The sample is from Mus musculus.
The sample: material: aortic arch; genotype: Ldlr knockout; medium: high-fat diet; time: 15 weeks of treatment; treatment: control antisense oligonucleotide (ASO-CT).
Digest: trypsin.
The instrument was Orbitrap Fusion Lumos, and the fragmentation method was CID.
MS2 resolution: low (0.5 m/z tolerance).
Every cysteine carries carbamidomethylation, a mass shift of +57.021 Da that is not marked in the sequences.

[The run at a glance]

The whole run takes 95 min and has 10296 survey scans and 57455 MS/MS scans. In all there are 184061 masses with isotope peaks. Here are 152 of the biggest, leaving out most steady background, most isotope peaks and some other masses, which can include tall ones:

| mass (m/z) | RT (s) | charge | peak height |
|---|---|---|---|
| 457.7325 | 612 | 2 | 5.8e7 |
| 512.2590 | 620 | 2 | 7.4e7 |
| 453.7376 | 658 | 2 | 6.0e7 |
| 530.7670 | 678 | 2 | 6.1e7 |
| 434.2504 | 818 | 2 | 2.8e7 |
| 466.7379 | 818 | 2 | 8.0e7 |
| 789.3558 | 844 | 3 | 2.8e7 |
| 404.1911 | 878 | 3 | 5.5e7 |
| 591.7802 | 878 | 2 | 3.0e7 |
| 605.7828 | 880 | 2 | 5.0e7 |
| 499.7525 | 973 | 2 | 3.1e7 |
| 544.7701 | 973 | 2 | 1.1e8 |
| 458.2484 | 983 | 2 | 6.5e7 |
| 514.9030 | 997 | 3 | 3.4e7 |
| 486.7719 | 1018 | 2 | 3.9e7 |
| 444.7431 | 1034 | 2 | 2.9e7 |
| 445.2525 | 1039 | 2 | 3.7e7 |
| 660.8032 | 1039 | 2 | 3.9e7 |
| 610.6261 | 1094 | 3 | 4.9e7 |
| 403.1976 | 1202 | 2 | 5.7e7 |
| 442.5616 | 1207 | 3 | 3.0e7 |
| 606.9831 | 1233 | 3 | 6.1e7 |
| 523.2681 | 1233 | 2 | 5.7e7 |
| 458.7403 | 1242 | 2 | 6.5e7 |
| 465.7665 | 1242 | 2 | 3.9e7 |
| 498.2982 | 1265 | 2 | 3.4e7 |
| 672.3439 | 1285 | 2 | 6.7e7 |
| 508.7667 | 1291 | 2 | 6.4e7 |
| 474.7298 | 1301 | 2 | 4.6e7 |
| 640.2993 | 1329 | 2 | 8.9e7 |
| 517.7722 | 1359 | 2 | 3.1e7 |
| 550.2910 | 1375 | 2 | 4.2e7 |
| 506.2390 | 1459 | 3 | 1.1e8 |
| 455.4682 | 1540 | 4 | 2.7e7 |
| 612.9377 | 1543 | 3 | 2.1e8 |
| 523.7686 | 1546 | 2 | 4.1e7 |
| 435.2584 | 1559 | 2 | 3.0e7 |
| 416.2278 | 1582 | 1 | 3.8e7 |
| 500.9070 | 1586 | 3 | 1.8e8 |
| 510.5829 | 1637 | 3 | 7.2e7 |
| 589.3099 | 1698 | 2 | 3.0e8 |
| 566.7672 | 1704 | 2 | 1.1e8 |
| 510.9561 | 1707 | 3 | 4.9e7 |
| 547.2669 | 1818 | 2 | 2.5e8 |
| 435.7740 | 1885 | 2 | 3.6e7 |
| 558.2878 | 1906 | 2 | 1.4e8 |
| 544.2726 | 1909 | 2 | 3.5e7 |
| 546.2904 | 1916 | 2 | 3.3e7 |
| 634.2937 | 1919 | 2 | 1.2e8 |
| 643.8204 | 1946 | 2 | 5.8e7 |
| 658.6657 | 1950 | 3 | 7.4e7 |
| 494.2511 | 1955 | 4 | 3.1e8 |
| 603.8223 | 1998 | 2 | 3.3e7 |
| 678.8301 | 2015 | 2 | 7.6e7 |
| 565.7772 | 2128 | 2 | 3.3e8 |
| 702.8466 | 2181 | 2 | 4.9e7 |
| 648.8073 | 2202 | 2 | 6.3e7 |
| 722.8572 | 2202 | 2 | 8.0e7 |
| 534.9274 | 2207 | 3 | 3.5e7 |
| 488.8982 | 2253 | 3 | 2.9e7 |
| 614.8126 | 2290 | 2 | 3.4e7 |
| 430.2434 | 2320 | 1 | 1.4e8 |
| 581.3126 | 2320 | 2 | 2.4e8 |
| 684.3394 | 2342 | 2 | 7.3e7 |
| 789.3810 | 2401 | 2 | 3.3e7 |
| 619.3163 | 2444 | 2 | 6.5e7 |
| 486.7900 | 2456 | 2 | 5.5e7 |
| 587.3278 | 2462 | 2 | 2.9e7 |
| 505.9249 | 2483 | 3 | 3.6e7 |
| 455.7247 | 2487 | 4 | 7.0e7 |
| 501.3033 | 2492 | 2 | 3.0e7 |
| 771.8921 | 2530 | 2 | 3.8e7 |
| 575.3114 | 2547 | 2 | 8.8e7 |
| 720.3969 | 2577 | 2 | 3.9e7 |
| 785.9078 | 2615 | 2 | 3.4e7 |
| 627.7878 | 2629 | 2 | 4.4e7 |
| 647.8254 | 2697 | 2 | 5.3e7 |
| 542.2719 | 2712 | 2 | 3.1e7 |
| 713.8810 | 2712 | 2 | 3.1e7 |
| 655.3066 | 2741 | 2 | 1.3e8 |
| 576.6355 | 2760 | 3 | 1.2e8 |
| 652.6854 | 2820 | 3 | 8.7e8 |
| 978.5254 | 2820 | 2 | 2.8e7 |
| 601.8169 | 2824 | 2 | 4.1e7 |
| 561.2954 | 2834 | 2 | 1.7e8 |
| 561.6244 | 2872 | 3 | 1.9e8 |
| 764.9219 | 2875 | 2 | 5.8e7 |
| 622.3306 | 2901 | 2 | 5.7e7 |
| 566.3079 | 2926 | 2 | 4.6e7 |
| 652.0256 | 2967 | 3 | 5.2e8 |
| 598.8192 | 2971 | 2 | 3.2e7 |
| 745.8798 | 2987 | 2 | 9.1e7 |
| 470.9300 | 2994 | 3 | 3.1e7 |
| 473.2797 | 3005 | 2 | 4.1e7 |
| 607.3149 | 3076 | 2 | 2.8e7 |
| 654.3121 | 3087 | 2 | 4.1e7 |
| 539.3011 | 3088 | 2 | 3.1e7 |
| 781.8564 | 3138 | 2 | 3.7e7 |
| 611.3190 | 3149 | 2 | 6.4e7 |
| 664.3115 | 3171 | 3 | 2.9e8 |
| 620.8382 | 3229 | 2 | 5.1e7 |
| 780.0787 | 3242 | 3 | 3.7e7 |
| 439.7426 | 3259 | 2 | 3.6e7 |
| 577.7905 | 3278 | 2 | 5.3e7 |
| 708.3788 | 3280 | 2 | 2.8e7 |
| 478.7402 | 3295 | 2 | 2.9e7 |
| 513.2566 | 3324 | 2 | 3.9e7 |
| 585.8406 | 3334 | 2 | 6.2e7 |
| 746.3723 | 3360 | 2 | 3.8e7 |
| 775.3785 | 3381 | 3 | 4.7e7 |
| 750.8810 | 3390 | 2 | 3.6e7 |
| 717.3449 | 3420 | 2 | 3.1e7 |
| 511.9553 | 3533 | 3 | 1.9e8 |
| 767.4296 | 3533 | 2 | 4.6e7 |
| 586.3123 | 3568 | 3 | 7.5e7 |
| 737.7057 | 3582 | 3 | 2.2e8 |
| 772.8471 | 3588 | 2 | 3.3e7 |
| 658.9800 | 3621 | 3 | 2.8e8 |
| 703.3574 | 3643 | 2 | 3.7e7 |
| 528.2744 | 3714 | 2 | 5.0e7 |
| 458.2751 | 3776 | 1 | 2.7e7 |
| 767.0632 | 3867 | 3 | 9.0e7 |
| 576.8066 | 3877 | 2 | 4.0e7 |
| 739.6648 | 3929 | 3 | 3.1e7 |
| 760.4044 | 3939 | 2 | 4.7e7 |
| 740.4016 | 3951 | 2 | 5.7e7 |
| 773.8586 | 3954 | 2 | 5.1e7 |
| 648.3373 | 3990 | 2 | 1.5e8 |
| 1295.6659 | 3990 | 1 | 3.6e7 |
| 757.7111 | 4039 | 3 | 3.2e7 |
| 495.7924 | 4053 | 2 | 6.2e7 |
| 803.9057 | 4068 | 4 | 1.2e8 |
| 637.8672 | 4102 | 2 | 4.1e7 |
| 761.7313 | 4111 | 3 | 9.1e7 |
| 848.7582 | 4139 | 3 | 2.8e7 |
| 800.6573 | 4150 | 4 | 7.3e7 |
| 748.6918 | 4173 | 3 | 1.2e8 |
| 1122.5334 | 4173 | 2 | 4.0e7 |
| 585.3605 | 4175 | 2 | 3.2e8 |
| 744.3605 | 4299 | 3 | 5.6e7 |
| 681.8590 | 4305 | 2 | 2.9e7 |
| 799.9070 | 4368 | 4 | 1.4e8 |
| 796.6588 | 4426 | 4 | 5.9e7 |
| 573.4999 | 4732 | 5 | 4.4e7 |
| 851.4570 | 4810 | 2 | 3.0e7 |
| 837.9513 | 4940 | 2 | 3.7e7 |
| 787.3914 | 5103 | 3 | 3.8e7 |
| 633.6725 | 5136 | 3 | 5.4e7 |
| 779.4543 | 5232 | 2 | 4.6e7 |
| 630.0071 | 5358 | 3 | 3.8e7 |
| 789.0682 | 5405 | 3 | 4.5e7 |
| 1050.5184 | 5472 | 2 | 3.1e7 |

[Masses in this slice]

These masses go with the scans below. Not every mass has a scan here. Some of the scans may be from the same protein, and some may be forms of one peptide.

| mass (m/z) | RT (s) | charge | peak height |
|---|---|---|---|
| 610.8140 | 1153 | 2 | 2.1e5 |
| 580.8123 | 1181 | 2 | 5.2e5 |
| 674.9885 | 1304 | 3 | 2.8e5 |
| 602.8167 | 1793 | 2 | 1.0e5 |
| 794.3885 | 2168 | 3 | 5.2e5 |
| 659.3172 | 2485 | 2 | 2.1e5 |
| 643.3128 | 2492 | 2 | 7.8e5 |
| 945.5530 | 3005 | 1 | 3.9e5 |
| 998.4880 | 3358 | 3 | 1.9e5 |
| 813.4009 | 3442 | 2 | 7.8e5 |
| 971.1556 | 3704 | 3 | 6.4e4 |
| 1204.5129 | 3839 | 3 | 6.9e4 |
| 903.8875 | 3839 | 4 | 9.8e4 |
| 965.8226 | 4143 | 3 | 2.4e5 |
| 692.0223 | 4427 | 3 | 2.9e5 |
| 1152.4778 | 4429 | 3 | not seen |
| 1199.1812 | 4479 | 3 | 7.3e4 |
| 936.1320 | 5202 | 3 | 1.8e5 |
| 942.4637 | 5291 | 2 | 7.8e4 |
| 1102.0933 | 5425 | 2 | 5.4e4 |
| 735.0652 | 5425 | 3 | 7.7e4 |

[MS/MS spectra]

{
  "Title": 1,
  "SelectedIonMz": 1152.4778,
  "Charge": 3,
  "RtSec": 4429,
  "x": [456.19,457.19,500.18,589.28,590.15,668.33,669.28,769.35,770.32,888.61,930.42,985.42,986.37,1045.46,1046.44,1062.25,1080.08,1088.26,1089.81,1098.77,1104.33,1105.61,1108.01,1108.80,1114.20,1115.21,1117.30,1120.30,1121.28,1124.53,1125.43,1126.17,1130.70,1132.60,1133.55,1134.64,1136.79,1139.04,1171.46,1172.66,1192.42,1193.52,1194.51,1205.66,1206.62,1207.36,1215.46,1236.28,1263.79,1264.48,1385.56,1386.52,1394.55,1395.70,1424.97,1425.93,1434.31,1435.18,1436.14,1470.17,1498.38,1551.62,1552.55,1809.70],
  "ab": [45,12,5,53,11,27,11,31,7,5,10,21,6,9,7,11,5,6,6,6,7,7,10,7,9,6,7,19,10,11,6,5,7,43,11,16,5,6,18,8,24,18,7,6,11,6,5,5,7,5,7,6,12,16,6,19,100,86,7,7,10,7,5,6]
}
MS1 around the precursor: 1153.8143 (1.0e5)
Possible sequences:
#1 EAPYGAPPFDM(+15.99)PDFEDDGGPYGESETPDPPSR (90%)
From: Latent-transforming growth factor beta-binding protein 4 (Ltbp4, Q8K4G1)
Fragment annotation: y4 = 456.19; y4 13C = 457.19; b5-H2O = 500.18; b6 = 589.28; b6 13C = 590.15; y6 = 668.33; y6 13C = 669.28; y7 = 769.35; y7 13C = 770.32; y17++ = 888.61; b9 = 930.42; y9 = 985.42; y9 13C = 986.37; b10 = 1045.46; b10 13C = 1046.44; y21++ = 1132.60; y11 = 1171.46; b11 = 1192.42; b11 13C = 1193.52; b26++ = 1394.55; y26++ = 1434.31; y28++ = 1498.38; b14 = 1551.62; b14 13C = 1552.55

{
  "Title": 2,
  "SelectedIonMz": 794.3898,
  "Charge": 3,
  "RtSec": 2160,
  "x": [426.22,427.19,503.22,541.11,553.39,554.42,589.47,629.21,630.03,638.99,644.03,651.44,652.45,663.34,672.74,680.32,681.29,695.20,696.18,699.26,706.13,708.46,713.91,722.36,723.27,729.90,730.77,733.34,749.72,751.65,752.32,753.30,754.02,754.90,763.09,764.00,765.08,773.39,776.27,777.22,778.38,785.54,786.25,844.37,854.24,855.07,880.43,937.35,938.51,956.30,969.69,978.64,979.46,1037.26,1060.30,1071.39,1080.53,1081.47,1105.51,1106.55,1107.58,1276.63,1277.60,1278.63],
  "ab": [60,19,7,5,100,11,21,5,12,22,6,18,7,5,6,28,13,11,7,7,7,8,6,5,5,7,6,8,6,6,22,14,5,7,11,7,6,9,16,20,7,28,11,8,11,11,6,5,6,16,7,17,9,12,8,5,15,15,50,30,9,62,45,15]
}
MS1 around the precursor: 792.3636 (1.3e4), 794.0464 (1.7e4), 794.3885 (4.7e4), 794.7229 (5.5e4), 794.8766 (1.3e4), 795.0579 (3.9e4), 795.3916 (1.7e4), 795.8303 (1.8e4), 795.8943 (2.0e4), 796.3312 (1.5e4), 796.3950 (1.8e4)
Possible sequences:
#1 HGPVSVEGTTDPVPAGQGPGDPGPR (99%)
From: Tenascin XB (Tnxb, A0A5F8MPH8)
Fragment annotation: y4 = 426.22; y4 13C = 427.19; y12++ = 553.39; b12++ = 589.47; b13-H2O++ = 630.03; b13++ = 638.99; y14++ = 651.44; y7 = 695.20; b15-H2O++ = 713.91; y8 = 752.32; y8 13C = 753.30; b18++ = 844.37; y9 = 880.43; y10 = 937.35; b21++ = 978.64; b11 = 1080.53; y12 = 1105.51; y12 13C = 1106.55; b13 = 1276.63; b13 13C = 1277.60

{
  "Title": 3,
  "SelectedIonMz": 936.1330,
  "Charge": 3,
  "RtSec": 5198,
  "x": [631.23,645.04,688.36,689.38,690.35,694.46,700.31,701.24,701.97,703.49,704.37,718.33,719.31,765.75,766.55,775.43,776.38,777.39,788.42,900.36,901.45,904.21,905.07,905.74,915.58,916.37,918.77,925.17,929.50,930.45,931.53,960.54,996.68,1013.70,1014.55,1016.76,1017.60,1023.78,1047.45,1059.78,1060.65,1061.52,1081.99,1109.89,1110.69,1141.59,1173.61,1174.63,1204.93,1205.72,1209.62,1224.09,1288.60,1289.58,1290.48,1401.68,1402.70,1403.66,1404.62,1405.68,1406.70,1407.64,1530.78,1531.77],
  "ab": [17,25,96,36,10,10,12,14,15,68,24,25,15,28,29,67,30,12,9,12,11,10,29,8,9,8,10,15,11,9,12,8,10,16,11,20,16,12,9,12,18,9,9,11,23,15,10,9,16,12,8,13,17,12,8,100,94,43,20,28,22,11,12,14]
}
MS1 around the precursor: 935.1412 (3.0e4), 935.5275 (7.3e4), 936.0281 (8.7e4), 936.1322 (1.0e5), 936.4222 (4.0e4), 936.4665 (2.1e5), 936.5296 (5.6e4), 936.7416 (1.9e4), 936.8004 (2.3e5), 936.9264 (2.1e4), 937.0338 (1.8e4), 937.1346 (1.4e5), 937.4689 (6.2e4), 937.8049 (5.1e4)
Possible sequences:
#1 APGPVDAYEIQFIPM(+15.99)TEGVSPPFTAR (90%)
From: Tenascin XB (Tnxb, A0A5F8MPH8)
Fragment annotation: y6 = 688.36; y6 13C = 689.38; y13++ = 703.49; y7 = 775.43; y7 13C = 776.38; b9 = 900.36; y9 = 931.53; b19++ = 1016.76; b11 = 1141.59; b12 = 1288.60; b12 13C = 1289.58; b13 = 1401.68; b13 13C = 1402.70; y13 = 1405.68; y13 13C = 1406.70

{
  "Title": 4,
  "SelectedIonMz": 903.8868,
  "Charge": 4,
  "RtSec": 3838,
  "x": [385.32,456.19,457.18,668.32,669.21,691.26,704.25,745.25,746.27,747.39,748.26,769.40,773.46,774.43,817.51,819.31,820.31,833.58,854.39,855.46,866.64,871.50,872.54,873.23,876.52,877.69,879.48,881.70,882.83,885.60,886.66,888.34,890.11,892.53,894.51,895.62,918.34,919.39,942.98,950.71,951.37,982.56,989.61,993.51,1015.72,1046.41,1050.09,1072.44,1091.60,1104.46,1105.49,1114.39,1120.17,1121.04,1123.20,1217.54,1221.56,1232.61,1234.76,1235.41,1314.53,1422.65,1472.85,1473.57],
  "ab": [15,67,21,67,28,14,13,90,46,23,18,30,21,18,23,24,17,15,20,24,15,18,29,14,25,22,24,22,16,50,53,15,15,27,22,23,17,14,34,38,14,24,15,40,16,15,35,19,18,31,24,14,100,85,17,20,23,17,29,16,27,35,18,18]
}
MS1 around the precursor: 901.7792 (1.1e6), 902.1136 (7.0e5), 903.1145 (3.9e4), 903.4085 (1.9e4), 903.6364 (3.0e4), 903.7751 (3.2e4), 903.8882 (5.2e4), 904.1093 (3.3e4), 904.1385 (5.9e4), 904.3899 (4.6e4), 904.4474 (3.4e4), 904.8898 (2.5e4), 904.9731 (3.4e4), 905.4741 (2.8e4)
Possible sequences:
#1 REAPYGAPPFDM(+15.99)PDFEDDGGPYGESETPDPPSR isolated at M+1 (50%)
#2 REAPYGAP(+15.99)PFDMPDFEDDGGPYGESETPDPPSR isolated at M+1 (15%)
#3 REAPYGAPP(+15.99)FDMPDFEDDGGPYGESETPDPPSR isolated at M+1 (15%)
Localization is not certain.
From: Latent-transforming growth factor beta-binding protein 4 (Ltbp4, Q8K4G1), if the peptide is right
Fragment annotation for the leading candidate: y7++ = 385.32; y4 = 456.19; y4 13C = 457.18; y6 = 668.32; y6 13C = 669.21; b7 = 745.25; b7 13C = 746.27; y7 = 769.40; y15++ = 773.46; b15++ = 854.39; y17++ = 888.34; y10 = 1114.39; b24++ = 1314.53; b27++ = 1472.85

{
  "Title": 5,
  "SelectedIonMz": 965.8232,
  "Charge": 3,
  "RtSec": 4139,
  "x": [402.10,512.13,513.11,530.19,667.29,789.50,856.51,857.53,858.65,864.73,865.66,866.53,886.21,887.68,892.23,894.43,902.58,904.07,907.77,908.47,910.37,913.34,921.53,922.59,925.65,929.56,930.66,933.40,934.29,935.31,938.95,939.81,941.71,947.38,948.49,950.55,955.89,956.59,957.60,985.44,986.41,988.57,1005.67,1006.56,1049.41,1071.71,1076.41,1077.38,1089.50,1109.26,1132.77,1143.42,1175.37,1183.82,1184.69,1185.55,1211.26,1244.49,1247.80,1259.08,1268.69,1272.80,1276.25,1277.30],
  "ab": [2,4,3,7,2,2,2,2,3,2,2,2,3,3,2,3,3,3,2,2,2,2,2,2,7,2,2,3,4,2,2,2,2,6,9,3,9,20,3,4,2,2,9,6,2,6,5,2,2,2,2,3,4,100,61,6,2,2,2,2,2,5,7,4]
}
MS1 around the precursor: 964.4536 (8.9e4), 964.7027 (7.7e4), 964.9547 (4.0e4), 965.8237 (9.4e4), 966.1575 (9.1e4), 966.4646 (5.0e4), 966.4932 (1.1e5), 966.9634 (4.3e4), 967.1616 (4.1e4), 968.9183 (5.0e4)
Possible sequences:
#1 DTQGQPQMVPVSGDLGEVTVSGLEPARK (90%)
From: Tenascin XB (Tnxb, A0A5F8MPH8)
Fragment annotation: b4 = 402.10; b5 = 530.19; y19++ = 955.89; y9 = 956.59; y9 13C = 957.60; b9 = 985.44; b9 13C = 986.41; y20++ = 1005.67; y23++ = 1183.82; y25++ = 1276.25

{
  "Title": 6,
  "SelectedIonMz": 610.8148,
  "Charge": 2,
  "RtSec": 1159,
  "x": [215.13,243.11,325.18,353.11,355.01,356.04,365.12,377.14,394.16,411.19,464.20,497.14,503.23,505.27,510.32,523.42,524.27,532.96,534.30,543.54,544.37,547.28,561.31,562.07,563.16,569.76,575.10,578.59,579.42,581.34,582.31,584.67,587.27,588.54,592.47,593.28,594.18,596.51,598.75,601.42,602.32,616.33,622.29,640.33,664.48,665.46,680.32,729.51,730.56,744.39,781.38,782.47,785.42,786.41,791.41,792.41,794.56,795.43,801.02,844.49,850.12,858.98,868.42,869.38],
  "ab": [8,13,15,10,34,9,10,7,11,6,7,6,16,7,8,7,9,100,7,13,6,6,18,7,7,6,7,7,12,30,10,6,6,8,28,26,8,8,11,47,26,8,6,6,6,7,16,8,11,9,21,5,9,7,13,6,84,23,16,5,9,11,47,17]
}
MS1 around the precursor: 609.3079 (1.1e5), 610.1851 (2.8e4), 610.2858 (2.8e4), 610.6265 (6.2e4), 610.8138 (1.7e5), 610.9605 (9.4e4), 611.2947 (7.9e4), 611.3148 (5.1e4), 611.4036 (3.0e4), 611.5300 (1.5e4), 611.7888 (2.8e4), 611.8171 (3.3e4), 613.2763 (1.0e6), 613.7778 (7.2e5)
Possible sequences:
#1 VGPVSTVGM(+15.99)TEK (99%)
From: Tenascin XB (Tnxb, A0A5F8MPH8)
Fragment annotation: a4 = 325.18; b4 = 353.11; y3 = 377.14; b6-H2O = 523.42; y4 = 524.27; y10++ = 532.96; y11++ = 561.31; y5 = 581.34; y5 13C = 582.31; prec-H2O++ = 601.42; b7-H2O = 622.29; b7 = 640.33; y6 = 680.32; y7 = 781.38; y7 13C = 782.47; b9 = 844.49; y8 = 868.42; y8 13C = 869.38

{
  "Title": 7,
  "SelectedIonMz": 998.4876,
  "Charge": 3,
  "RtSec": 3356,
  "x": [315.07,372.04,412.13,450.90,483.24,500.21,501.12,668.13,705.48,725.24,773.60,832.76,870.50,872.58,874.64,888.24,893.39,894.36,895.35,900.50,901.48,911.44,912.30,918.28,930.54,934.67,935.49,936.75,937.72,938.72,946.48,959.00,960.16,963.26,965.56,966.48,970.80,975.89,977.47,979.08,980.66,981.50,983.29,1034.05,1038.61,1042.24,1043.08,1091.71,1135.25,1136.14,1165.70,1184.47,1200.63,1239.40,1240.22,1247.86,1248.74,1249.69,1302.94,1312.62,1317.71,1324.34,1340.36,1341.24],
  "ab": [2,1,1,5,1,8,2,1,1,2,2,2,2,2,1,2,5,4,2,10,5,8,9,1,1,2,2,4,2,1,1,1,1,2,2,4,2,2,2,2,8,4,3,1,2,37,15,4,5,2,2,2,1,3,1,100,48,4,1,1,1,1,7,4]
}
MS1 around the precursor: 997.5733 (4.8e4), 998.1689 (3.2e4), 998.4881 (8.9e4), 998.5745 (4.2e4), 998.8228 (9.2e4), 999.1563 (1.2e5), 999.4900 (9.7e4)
Possible sequences:
#1 DAQGQPQSVPIEGDENEVTVPGLESNRK (90%)
From: Tenascin XB (Tnxb, A0A5F8MPH8)
Fragment annotation: b3 = 315.07; y8++ = 450.90; b5 = 500.21; b5 13C = 501.12; y16++ = 872.58; b9-H2O = 893.39; y8 = 900.50; y8 13C = 901.48; b9 = 911.44; a10 = 980.66; y19++ = 1042.24; y20++ = 1091.71; y21++ = 1135.25; y23++ = 1247.86; y25++ = 1340.36

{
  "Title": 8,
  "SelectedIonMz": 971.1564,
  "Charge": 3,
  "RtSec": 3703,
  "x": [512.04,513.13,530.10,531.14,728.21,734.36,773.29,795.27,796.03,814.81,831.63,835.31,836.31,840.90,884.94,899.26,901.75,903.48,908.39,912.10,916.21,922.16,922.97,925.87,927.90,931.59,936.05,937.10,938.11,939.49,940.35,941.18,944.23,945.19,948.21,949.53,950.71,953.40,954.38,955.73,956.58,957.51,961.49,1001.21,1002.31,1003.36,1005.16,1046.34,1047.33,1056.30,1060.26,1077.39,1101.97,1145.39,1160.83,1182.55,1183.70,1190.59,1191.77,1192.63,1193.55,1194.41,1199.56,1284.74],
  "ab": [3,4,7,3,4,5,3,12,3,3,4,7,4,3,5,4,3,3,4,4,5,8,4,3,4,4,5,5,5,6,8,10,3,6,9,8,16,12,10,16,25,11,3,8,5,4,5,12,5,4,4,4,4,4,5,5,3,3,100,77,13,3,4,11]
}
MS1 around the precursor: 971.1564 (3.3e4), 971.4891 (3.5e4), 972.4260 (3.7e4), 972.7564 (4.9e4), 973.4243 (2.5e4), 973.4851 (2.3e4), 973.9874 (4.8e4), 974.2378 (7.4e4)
Against scan 5, the neutral mass is about 16.00 Da heavier. The peaks in common include scan 5's b5 and y9. Moved by the same mass, divided by the ion's charge: that scan's y23++ to 1191.77.
Possible sequences:
#1 DTQGQPQM(+15.99)VPVSGDLGEVTVSGLEPARK (60%)
From: Tenascin XB (Tnxb, A0A5F8MPH8), if the peptide is right
Fragment annotation: b5 = 530.10; b5 13C = 531.14; y9 = 956.58; y9 13C = 957.51; y23++ = 1191.77

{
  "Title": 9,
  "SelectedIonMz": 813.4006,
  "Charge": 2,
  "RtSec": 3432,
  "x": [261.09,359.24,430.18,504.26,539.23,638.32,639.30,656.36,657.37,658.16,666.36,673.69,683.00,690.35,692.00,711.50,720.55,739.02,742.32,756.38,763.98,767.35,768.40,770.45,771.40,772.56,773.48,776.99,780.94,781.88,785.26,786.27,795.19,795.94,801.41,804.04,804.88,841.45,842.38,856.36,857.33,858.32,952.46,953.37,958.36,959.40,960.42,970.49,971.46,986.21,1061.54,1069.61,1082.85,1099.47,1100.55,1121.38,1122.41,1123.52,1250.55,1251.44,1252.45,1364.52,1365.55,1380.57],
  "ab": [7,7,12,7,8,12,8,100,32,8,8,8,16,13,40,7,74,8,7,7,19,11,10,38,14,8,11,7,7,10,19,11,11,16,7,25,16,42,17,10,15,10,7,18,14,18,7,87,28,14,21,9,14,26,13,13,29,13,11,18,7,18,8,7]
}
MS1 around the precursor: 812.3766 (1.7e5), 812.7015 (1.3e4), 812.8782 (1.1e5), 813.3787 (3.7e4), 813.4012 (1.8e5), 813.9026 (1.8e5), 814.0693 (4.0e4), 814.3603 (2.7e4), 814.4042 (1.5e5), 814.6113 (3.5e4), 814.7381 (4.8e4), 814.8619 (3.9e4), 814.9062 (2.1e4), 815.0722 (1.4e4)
Possible sequences:
#1 VSGPWEEANPEALAR (99%)
From: Latent-transforming growth factor beta-binding protein 4 (Ltbp4, Q8K4G1)
Fragment annotation: y3 = 359.24; y4 = 430.18; b6-H2O or y6-H2O = 638.32; y6 or b6 = 656.36; y12++ = 692.00; y13-H2O++ = 711.50; y13++ = 720.55; y14++ = 763.98; b7-H2O = 767.35; y7 = 770.45; y7 13C = 771.40; b7 = 785.26; b7 13C = 786.27; y8 = 841.45; y8 13C = 842.38; b8 = 856.36; b9-NH3 or y9-NH3 = 953.37; y9 = 970.49; y9 13C = 971.46; y10 = 1099.47; y10 13C = 1100.55; b12-NH3 = 1250.55; b13 = 1380.57

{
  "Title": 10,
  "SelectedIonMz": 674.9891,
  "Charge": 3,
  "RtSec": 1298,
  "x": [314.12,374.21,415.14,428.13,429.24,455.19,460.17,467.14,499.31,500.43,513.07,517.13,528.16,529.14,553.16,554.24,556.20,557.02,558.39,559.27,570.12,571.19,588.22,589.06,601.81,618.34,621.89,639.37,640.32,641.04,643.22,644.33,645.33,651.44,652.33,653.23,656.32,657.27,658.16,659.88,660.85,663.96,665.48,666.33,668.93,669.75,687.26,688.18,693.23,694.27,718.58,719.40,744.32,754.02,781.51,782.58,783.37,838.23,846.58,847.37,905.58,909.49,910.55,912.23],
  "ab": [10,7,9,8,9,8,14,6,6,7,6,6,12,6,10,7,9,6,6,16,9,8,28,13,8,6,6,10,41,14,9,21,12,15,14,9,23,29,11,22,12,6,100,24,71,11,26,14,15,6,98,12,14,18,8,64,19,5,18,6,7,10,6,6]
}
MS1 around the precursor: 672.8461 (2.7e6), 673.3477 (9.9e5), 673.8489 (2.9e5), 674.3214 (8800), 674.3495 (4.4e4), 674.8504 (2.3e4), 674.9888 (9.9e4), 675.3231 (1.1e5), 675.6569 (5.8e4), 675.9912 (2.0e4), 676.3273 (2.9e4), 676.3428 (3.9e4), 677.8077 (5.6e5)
Possible sequences:
#1 DSEQGAVGPASDGAHPVTTAR (99%)
From: Tenascin XB (Tnxb, A0A5F8MPH8)
Fragment annotation: b3-H2O = 314.12; b4 = 460.17; b11++ = 500.43; b5 = 517.13; y11++ = 556.20; b6 = 588.22; b6 13C = 589.06; b14++ = 621.89; y13++ = 640.32; y6 = 644.33; b7 = 687.26; b7 13C = 688.18; y15++ = 718.58; b8 = 744.32; y16++ = 754.02; y7 = 781.51; y17++ = 782.58; y18++ = 846.58; y9 = 909.49; y9 13C = 910.55

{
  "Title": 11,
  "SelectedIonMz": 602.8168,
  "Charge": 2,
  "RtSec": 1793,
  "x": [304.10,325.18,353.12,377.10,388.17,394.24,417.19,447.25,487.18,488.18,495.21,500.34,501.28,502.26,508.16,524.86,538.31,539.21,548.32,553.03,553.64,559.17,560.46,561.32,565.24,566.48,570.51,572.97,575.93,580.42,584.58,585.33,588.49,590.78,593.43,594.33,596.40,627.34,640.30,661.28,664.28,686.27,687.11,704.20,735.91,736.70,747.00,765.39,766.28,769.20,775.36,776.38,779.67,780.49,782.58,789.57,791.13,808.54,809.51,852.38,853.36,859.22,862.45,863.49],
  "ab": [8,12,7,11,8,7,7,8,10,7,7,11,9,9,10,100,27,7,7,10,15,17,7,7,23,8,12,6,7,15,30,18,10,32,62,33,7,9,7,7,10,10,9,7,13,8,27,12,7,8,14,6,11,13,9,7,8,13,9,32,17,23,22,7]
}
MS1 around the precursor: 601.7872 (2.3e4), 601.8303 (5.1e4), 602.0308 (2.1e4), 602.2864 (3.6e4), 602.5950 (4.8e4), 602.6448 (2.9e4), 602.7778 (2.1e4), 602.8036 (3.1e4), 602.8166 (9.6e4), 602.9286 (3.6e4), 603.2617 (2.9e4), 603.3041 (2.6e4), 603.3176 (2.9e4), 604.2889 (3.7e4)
Against scan 6, this peptide measures about 16.00 Da lighter. Recurring here: that scan's b4, b7 and y3. Moved by the same mass: that scan's y4 to 508.16, y5 to 565.24, y6 to 664.28, y7 to 765.39, y8 to 852.38.
Possible sequences:
#1 VGPVSTVGMTEK (99%)
From: Tenascin XB (Tnxb, A0A5F8MPH8)
Fragment annotation: a4 = 325.18; b4 = 353.12; y3 = 377.10; y4 = 508.16; y10++ = 524.86; y5-NH3 = 548.32; y5 = 565.24; prec-H2O++ = 593.43; b7 = 640.30; y6 = 664.28; y7 = 765.39; y7 13C = 766.28; y8 = 852.38; y8 13C = 853.36

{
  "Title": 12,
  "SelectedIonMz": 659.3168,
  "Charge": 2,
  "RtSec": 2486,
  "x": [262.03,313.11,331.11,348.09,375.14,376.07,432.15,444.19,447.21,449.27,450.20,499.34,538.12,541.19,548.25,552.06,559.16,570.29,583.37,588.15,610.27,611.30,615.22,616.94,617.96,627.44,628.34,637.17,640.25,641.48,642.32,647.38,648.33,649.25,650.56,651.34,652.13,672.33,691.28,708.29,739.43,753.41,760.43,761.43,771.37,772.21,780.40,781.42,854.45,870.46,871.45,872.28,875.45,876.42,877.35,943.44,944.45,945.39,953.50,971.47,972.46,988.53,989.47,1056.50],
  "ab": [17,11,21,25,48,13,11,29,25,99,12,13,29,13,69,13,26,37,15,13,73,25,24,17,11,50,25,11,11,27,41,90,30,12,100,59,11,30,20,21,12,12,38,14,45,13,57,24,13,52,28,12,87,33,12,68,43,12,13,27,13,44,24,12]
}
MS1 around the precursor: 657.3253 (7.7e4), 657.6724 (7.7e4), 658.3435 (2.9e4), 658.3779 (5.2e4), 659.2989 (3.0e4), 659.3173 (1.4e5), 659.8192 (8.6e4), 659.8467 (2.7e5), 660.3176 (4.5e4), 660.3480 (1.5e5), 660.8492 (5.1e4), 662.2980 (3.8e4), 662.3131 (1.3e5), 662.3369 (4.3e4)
Possible sequences:
#1 M(+15.99)NLYGIYSGQR (99%)
From: Tenascin XB (Tnxb, A0A5F8MPH8)
Fragment annotation: b2 = 262.03; b3 = 375.14; b3 13C = 376.07; y4 = 447.21; b4 = 538.12; y5 = 610.27; y5 13C = 611.30; prec-H2O++ = 650.56; b6-NH3 = 691.28; b6 = 708.29; y7 = 780.40; y7 13C = 781.42; b7-NH3 = 854.45; y8 = 943.44; y8 13C = 944.45; y9 = 1056.50

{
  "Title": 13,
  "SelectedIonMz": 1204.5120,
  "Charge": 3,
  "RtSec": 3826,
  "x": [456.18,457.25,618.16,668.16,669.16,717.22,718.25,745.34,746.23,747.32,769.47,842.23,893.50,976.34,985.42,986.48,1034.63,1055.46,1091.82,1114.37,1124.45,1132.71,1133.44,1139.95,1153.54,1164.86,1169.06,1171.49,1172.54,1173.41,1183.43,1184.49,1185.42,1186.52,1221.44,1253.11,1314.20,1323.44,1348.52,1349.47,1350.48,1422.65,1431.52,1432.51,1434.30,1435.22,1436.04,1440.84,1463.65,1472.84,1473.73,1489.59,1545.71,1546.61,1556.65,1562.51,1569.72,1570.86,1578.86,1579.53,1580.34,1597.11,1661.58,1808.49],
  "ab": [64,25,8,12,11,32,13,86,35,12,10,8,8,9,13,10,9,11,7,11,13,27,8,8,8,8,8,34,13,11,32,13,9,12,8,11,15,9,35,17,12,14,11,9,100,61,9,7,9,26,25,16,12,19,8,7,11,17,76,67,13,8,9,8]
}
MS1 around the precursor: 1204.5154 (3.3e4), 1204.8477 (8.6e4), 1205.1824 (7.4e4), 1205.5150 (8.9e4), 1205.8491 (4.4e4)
Compared with scan 1, this peptide measures about 156.10 Da heavier. The peaks in common include that scan's y4, y7, y9, y11, y21++ and y26++. Shifted by that mass, divided by the ion's charge: that scan's b6 to 745.34 (b7 here), b11 to 1348.52 (b12 here), b26++ to 1472.84 (b27++ here).
Possible sequences:
#1 REAPYGAPPFDM(+15.99)PDFEDDGGPYGESETPDPPSR (90%)
From: Latent-transforming growth factor beta-binding protein 4 (Ltbp4, Q8K4G1)
Fragment annotation: y4 = 456.18; y4 13C = 457.25; y6 or y12++ = 668.16; b7 = 745.34; b7 13C = 746.23; y7 = 769.47; b8 = 842.23; b17++ = 976.34; y9 = 985.42; y9 13C = 986.48; y10 = 1114.37; y21++ = 1132.71; b21++ = 1139.95; y11-H2O = 1153.54; y11 = 1171.49; y11 13C = 1172.54; b11-H2O = 1183.43; b22++ = 1221.44; b24++ = 1314.20; b12 = 1348.52; b12 13C = 1349.47; y13 = 1431.52; y13 13C = 1432.51; y26++ = 1434.30; b27-H2O++ = 1463.65; b27++ = 1472.84; y28-NH3++ or y28-H2O++ = 1489.59; y15 = 1545.71; b29-H2O++ = 1569.72; b29++ = 1578.86; y29++ = 1579.53

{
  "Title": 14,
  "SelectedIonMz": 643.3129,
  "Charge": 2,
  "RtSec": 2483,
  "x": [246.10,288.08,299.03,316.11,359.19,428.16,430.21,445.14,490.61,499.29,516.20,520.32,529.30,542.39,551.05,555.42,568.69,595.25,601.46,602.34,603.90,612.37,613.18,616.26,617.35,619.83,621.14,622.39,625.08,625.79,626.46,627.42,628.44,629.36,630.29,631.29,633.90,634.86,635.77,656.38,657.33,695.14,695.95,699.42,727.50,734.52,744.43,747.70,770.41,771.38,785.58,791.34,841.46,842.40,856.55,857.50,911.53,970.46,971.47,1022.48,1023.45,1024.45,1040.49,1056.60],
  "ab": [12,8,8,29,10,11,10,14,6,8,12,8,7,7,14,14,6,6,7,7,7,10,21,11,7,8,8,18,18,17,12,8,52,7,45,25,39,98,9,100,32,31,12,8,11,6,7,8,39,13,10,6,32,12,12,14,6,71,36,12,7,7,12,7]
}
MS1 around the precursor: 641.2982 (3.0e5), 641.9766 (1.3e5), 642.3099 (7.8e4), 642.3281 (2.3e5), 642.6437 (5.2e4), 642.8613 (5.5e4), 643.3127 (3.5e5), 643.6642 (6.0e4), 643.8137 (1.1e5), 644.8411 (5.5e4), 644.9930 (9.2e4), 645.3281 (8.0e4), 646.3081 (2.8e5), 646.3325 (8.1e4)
Compared with scan 9, this peptide measures about 340.18 Da lighter. The peaks in common include that scan's y3, y4, y7, y8 and y9. Shifted by that mass: scan 9's b7 to 445.14 (b3 here), b8 to 516.20 (b4 here), b13 to 1040.49 (b9 here).
Possible sequences:
#1 WEEANPEALAR (99%)
From: Latent-transforming growth factor beta-binding protein 4 (Ltbp4, Q8K4G1)
Fragment annotation: y2 = 246.10; a2 = 288.08; b2 = 316.11; y3 = 359.19; b3-NH3 = 428.16; y4 = 430.21; b3 = 445.14; b4 = 516.20; a5 = 602.34; b5-NH3 = 613.18; b5 = 630.29; prec-H2O++ = 633.90; y6 = 656.38; y6 13C = 657.33; y7 = 770.41; y7 13C = 771.38; y8 = 841.46; y8 13C = 842.40; y9 = 970.46; y9 13C = 971.47; b9-H2O = 1022.48; b9 = 1040.49

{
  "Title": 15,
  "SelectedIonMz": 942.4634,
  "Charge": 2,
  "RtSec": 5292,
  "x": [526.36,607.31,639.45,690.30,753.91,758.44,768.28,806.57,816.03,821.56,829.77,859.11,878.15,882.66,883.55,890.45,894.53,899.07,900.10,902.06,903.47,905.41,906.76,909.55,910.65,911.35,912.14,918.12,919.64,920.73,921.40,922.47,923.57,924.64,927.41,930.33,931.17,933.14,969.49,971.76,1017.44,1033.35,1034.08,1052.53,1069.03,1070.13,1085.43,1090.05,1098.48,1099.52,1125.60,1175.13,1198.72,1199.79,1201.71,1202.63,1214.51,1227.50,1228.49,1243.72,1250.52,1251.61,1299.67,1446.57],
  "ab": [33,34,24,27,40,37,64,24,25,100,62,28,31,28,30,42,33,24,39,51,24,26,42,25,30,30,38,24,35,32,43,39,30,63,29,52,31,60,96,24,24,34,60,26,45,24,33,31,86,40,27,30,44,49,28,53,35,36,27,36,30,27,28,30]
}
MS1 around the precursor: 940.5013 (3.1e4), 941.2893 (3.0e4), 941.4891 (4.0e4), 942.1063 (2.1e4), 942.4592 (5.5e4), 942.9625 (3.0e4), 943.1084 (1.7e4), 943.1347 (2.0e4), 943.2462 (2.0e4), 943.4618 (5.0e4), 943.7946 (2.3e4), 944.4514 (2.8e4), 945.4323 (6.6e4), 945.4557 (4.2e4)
Possible sequences: not identified

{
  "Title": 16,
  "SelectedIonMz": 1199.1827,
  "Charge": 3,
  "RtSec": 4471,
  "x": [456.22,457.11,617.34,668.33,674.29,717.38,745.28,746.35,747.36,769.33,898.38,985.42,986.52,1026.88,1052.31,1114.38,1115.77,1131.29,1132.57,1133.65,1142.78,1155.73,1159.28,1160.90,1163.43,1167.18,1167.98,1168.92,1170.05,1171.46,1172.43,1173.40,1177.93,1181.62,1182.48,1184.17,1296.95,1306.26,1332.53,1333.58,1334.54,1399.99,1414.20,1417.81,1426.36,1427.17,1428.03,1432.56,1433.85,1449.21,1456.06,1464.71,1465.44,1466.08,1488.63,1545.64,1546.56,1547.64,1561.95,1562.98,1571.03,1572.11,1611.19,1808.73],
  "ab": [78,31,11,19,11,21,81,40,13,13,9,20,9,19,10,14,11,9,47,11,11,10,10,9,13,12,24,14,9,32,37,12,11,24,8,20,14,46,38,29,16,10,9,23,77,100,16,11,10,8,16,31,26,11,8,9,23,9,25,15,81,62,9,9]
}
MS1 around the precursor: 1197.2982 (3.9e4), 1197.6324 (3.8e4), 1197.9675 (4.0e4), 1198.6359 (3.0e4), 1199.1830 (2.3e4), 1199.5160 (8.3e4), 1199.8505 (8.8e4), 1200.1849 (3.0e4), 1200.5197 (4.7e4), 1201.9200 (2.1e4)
Compared with scan 13, this peptide measures about 15.99 Da lighter. Recurring here: that scan's b7, y4, y7, y9, y10, y11, y15 and y21++. Moved by the same mass, divided by the ion's charge: that scan's b12 to 1332.53, b24++ to 1306.26, b27++ to 1464.71, b29++ to 1571.03, y26++ to 1426.36.
Possible sequences:
#1 REAPYGAPPFDMPDFEDDGGPYGESETPDPPSR (99%)
From: Latent-transforming growth factor beta-binding protein 4 (Ltbp4, Q8K4G1)
Fragment annotation: y4 = 456.22; y4 13C = 457.11; b5 = 617.34; y6 = 668.33; b6 = 674.29; b7 = 745.28; b7 13C = 746.35; y7 = 769.33; y8 = 898.38; y9 = 985.42; y9 13C = 986.52; y19++ = 1026.88; y10 = 1114.38; b21++ = 1131.29; y21++ = 1132.57; y11 = 1171.46; b24-H2O++ = 1296.95; b24++ = 1306.26; b12 = 1332.53; b12 13C = 1333.58; y12 = 1334.54; b26++ = 1414.20; y26++ = 1426.36; b27-NH3++ or b27-H2O++ = 1456.06; b27++ = 1464.71; y14 = 1488.63; y15 = 1545.64; b29++ = 1571.03

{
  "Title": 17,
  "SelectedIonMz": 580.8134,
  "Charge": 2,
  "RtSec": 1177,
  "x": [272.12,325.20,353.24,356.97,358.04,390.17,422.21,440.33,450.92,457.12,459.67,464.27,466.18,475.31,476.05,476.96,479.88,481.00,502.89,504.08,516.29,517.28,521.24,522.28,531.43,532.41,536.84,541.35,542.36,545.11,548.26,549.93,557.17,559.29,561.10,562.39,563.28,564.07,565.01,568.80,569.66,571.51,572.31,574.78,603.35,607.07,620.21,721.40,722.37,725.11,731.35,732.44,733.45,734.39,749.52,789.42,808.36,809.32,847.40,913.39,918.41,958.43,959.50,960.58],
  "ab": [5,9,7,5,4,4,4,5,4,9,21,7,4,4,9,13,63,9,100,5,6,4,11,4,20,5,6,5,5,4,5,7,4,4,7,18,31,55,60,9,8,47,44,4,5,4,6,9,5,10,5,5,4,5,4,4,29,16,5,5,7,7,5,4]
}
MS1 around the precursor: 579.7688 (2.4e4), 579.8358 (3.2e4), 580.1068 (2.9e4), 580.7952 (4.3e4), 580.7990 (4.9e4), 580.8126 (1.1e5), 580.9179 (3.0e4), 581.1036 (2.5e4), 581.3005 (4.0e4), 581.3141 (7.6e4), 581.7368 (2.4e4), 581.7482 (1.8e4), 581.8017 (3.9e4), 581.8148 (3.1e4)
Possible sequences:
#1 VGPVSTVGTTDK (99%)
From: Tenascin XB (Tnxb, A0A5F8MPH8)
Fragment annotation: a4 = 325.20; b4 = 353.24; b5-H2O = 422.21; b5 = 440.33; y4 = 464.27; y10++ = 502.89; y5 = 521.24; y5 13C = 522.28; y11++ = 531.43; b6 = 541.35; prec-H2O++ = 571.51; y6-NH3 = 603.35; y6 = 620.21; y7 = 721.40; y7 13C = 722.37; y8 = 808.36; y8 13C = 809.32

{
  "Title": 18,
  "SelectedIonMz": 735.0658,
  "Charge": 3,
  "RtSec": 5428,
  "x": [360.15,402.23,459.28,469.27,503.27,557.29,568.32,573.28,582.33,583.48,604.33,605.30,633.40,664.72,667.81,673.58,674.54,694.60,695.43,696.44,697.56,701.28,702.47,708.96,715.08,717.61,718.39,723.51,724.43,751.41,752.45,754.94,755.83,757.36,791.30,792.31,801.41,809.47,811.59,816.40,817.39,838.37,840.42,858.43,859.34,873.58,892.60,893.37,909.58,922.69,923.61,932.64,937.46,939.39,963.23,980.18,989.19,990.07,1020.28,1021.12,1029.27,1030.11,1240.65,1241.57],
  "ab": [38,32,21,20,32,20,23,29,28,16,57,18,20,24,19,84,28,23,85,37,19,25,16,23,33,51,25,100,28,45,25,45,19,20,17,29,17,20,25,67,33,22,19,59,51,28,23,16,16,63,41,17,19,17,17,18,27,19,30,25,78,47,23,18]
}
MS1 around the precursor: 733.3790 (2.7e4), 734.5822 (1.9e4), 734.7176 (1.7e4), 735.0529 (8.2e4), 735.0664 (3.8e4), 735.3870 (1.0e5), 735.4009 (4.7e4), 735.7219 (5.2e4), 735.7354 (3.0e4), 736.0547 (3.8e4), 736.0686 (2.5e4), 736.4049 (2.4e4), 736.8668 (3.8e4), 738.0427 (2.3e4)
Possible sequences:
#1 AIWGESLTPPVLTSFTTGGLR (90%)
From: Tenascin XB (Tnxb, A0A5F8MPH8)
Fragment annotation: y4 = 402.23; y5 = 503.27; b5 = 557.29; y6 = 604.33; y6 13C = 605.30; y13++ = 673.58; y7 = 751.41; y7 13C = 752.45; b7 = 757.36; y8 = 838.37; b8-H2O = 840.42; b8 = 858.43; b17-H2O++ = 892.60; b9-H2O = 937.46; y9 = 939.39

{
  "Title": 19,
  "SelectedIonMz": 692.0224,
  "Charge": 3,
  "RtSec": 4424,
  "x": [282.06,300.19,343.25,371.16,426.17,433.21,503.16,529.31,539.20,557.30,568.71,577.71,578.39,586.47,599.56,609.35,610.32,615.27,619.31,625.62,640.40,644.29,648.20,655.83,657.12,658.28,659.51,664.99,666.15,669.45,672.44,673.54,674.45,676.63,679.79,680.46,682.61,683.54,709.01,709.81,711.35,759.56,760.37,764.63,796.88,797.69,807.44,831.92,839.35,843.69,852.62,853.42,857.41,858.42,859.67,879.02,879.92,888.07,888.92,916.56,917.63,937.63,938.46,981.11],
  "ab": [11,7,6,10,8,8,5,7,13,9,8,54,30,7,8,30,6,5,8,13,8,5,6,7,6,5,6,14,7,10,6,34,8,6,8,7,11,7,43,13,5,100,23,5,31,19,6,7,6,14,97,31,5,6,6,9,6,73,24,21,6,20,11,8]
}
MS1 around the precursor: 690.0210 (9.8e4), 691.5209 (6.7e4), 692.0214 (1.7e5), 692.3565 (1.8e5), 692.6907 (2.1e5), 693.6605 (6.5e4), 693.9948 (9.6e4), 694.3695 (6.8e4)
Possible sequences:
#1 LSVAWTAQPDSFAHFQLR (99%)
From: Tenascin XB (Tnxb, A0A5F8MPH8)
Fragment annotation: b3-H2O or y4++ = 282.06; b3 = 300.19; b4 = 371.16; b5-H2O = 539.20; b5 = 557.30; y14+++ = 568.71; y10++ = 609.35; y16+++ = 625.62; b6-H2O = 640.40; y11++ = 673.54; y12++ = 709.01; b7-H2O = 711.35; y13++ = 759.56; b8-H2O = 839.35; y14++ = 852.62; b8 = 857.41; y15-H2O++ = 879.02; y15++ = 888.07; y16++ = 937.63; y17++ = 981.11

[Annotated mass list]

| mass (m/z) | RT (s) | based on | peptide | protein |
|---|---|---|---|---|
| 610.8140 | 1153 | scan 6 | VGPVSTVGM(+15.99)TEK | Tnxb |
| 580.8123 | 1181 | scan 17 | VGPVSTVGTTDK | Tnxb |
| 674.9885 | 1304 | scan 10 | DSEQGAVGPASDGAHPVTTAR | Tnxb |
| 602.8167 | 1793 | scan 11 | VGPVSTVGMTEK | Tnxb |
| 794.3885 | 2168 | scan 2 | HGPVSVEGTTDPVPAGQGPGDPGPR | Tnxb |
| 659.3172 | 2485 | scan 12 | M(+15.99)NLYGIYSGQR | Tnxb |
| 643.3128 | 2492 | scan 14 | WEEANPEALAR | Ltbp4 |
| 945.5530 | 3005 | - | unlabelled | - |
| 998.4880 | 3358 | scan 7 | DAQGQPQSVPIEGDENEVTVPGLESNRK | Tnxb |
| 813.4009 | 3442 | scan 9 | VSGPWEEANPEALAR | Ltbp4 |
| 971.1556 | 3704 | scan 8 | DTQGQPQM(+15.99)VPVSGDLGEVTVSGLEPARK (uncertain) | Tnxb, if the peptide is right |
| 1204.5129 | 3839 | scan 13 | REAPYGAPPFDM(+15.99)PDFEDDGGPYGESETPDPPSR | Ltbp4 |
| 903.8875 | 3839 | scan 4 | REAPYGAPPFDM(+15.99)PDFEDDGGPYGESETPDPPSR isolated at M+1 (uncertain) | Ltbp4, if the peptide is right |
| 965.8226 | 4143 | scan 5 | DTQGQPQMVPVSGDLGEVTVSGLEPARK | Tnxb |
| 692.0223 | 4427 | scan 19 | LSVAWTAQPDSFAHFQLR | Tnxb |
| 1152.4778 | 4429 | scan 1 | EAPYGAPPFDM(+15.99)PDFEDDGGPYGESETPDPPSR | Ltbp4 |
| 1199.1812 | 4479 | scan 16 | REAPYGAPPFDMPDFEDDGGPYGESETPDPPSR | Ltbp4 |
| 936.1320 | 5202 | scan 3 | APGPVDAYEIQFIPM(+15.99)TEGVSPPFTAR | Tnxb |
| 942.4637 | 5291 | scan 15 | unlabelled | - |
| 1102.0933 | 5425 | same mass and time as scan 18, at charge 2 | AIWGESLTPPVLTSFTTGGLR | Tnxb |
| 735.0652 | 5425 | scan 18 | AIWGESLTPPVLTSFTTGGLR | Tnxb |

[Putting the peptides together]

- Scans 1, 9, 13, 14 and 16: 4 peptides of Latent-transforming growth factor beta-binding protein 4 (Ltbp4, Q8K4G1). These scans cover residues 239-253 and 1504-1536 of its 1666 residues. Scan 4 may belong here too.
- Scans 2, 3, 5, 6, 7, 10, 11, 12, 17, 18 and 19: 10 peptides of Tenascin XB (Tnxb, A0A5F8MPH8). These scans cover residues 759-784, 1042-1062, 1206-1223, 1520-1547, 1780-1791, 2582-2592, 3144-3155, 3414-3441, 3745-3769 and 4115-4135 of its 4356 residues. Scan 8 may belong here too.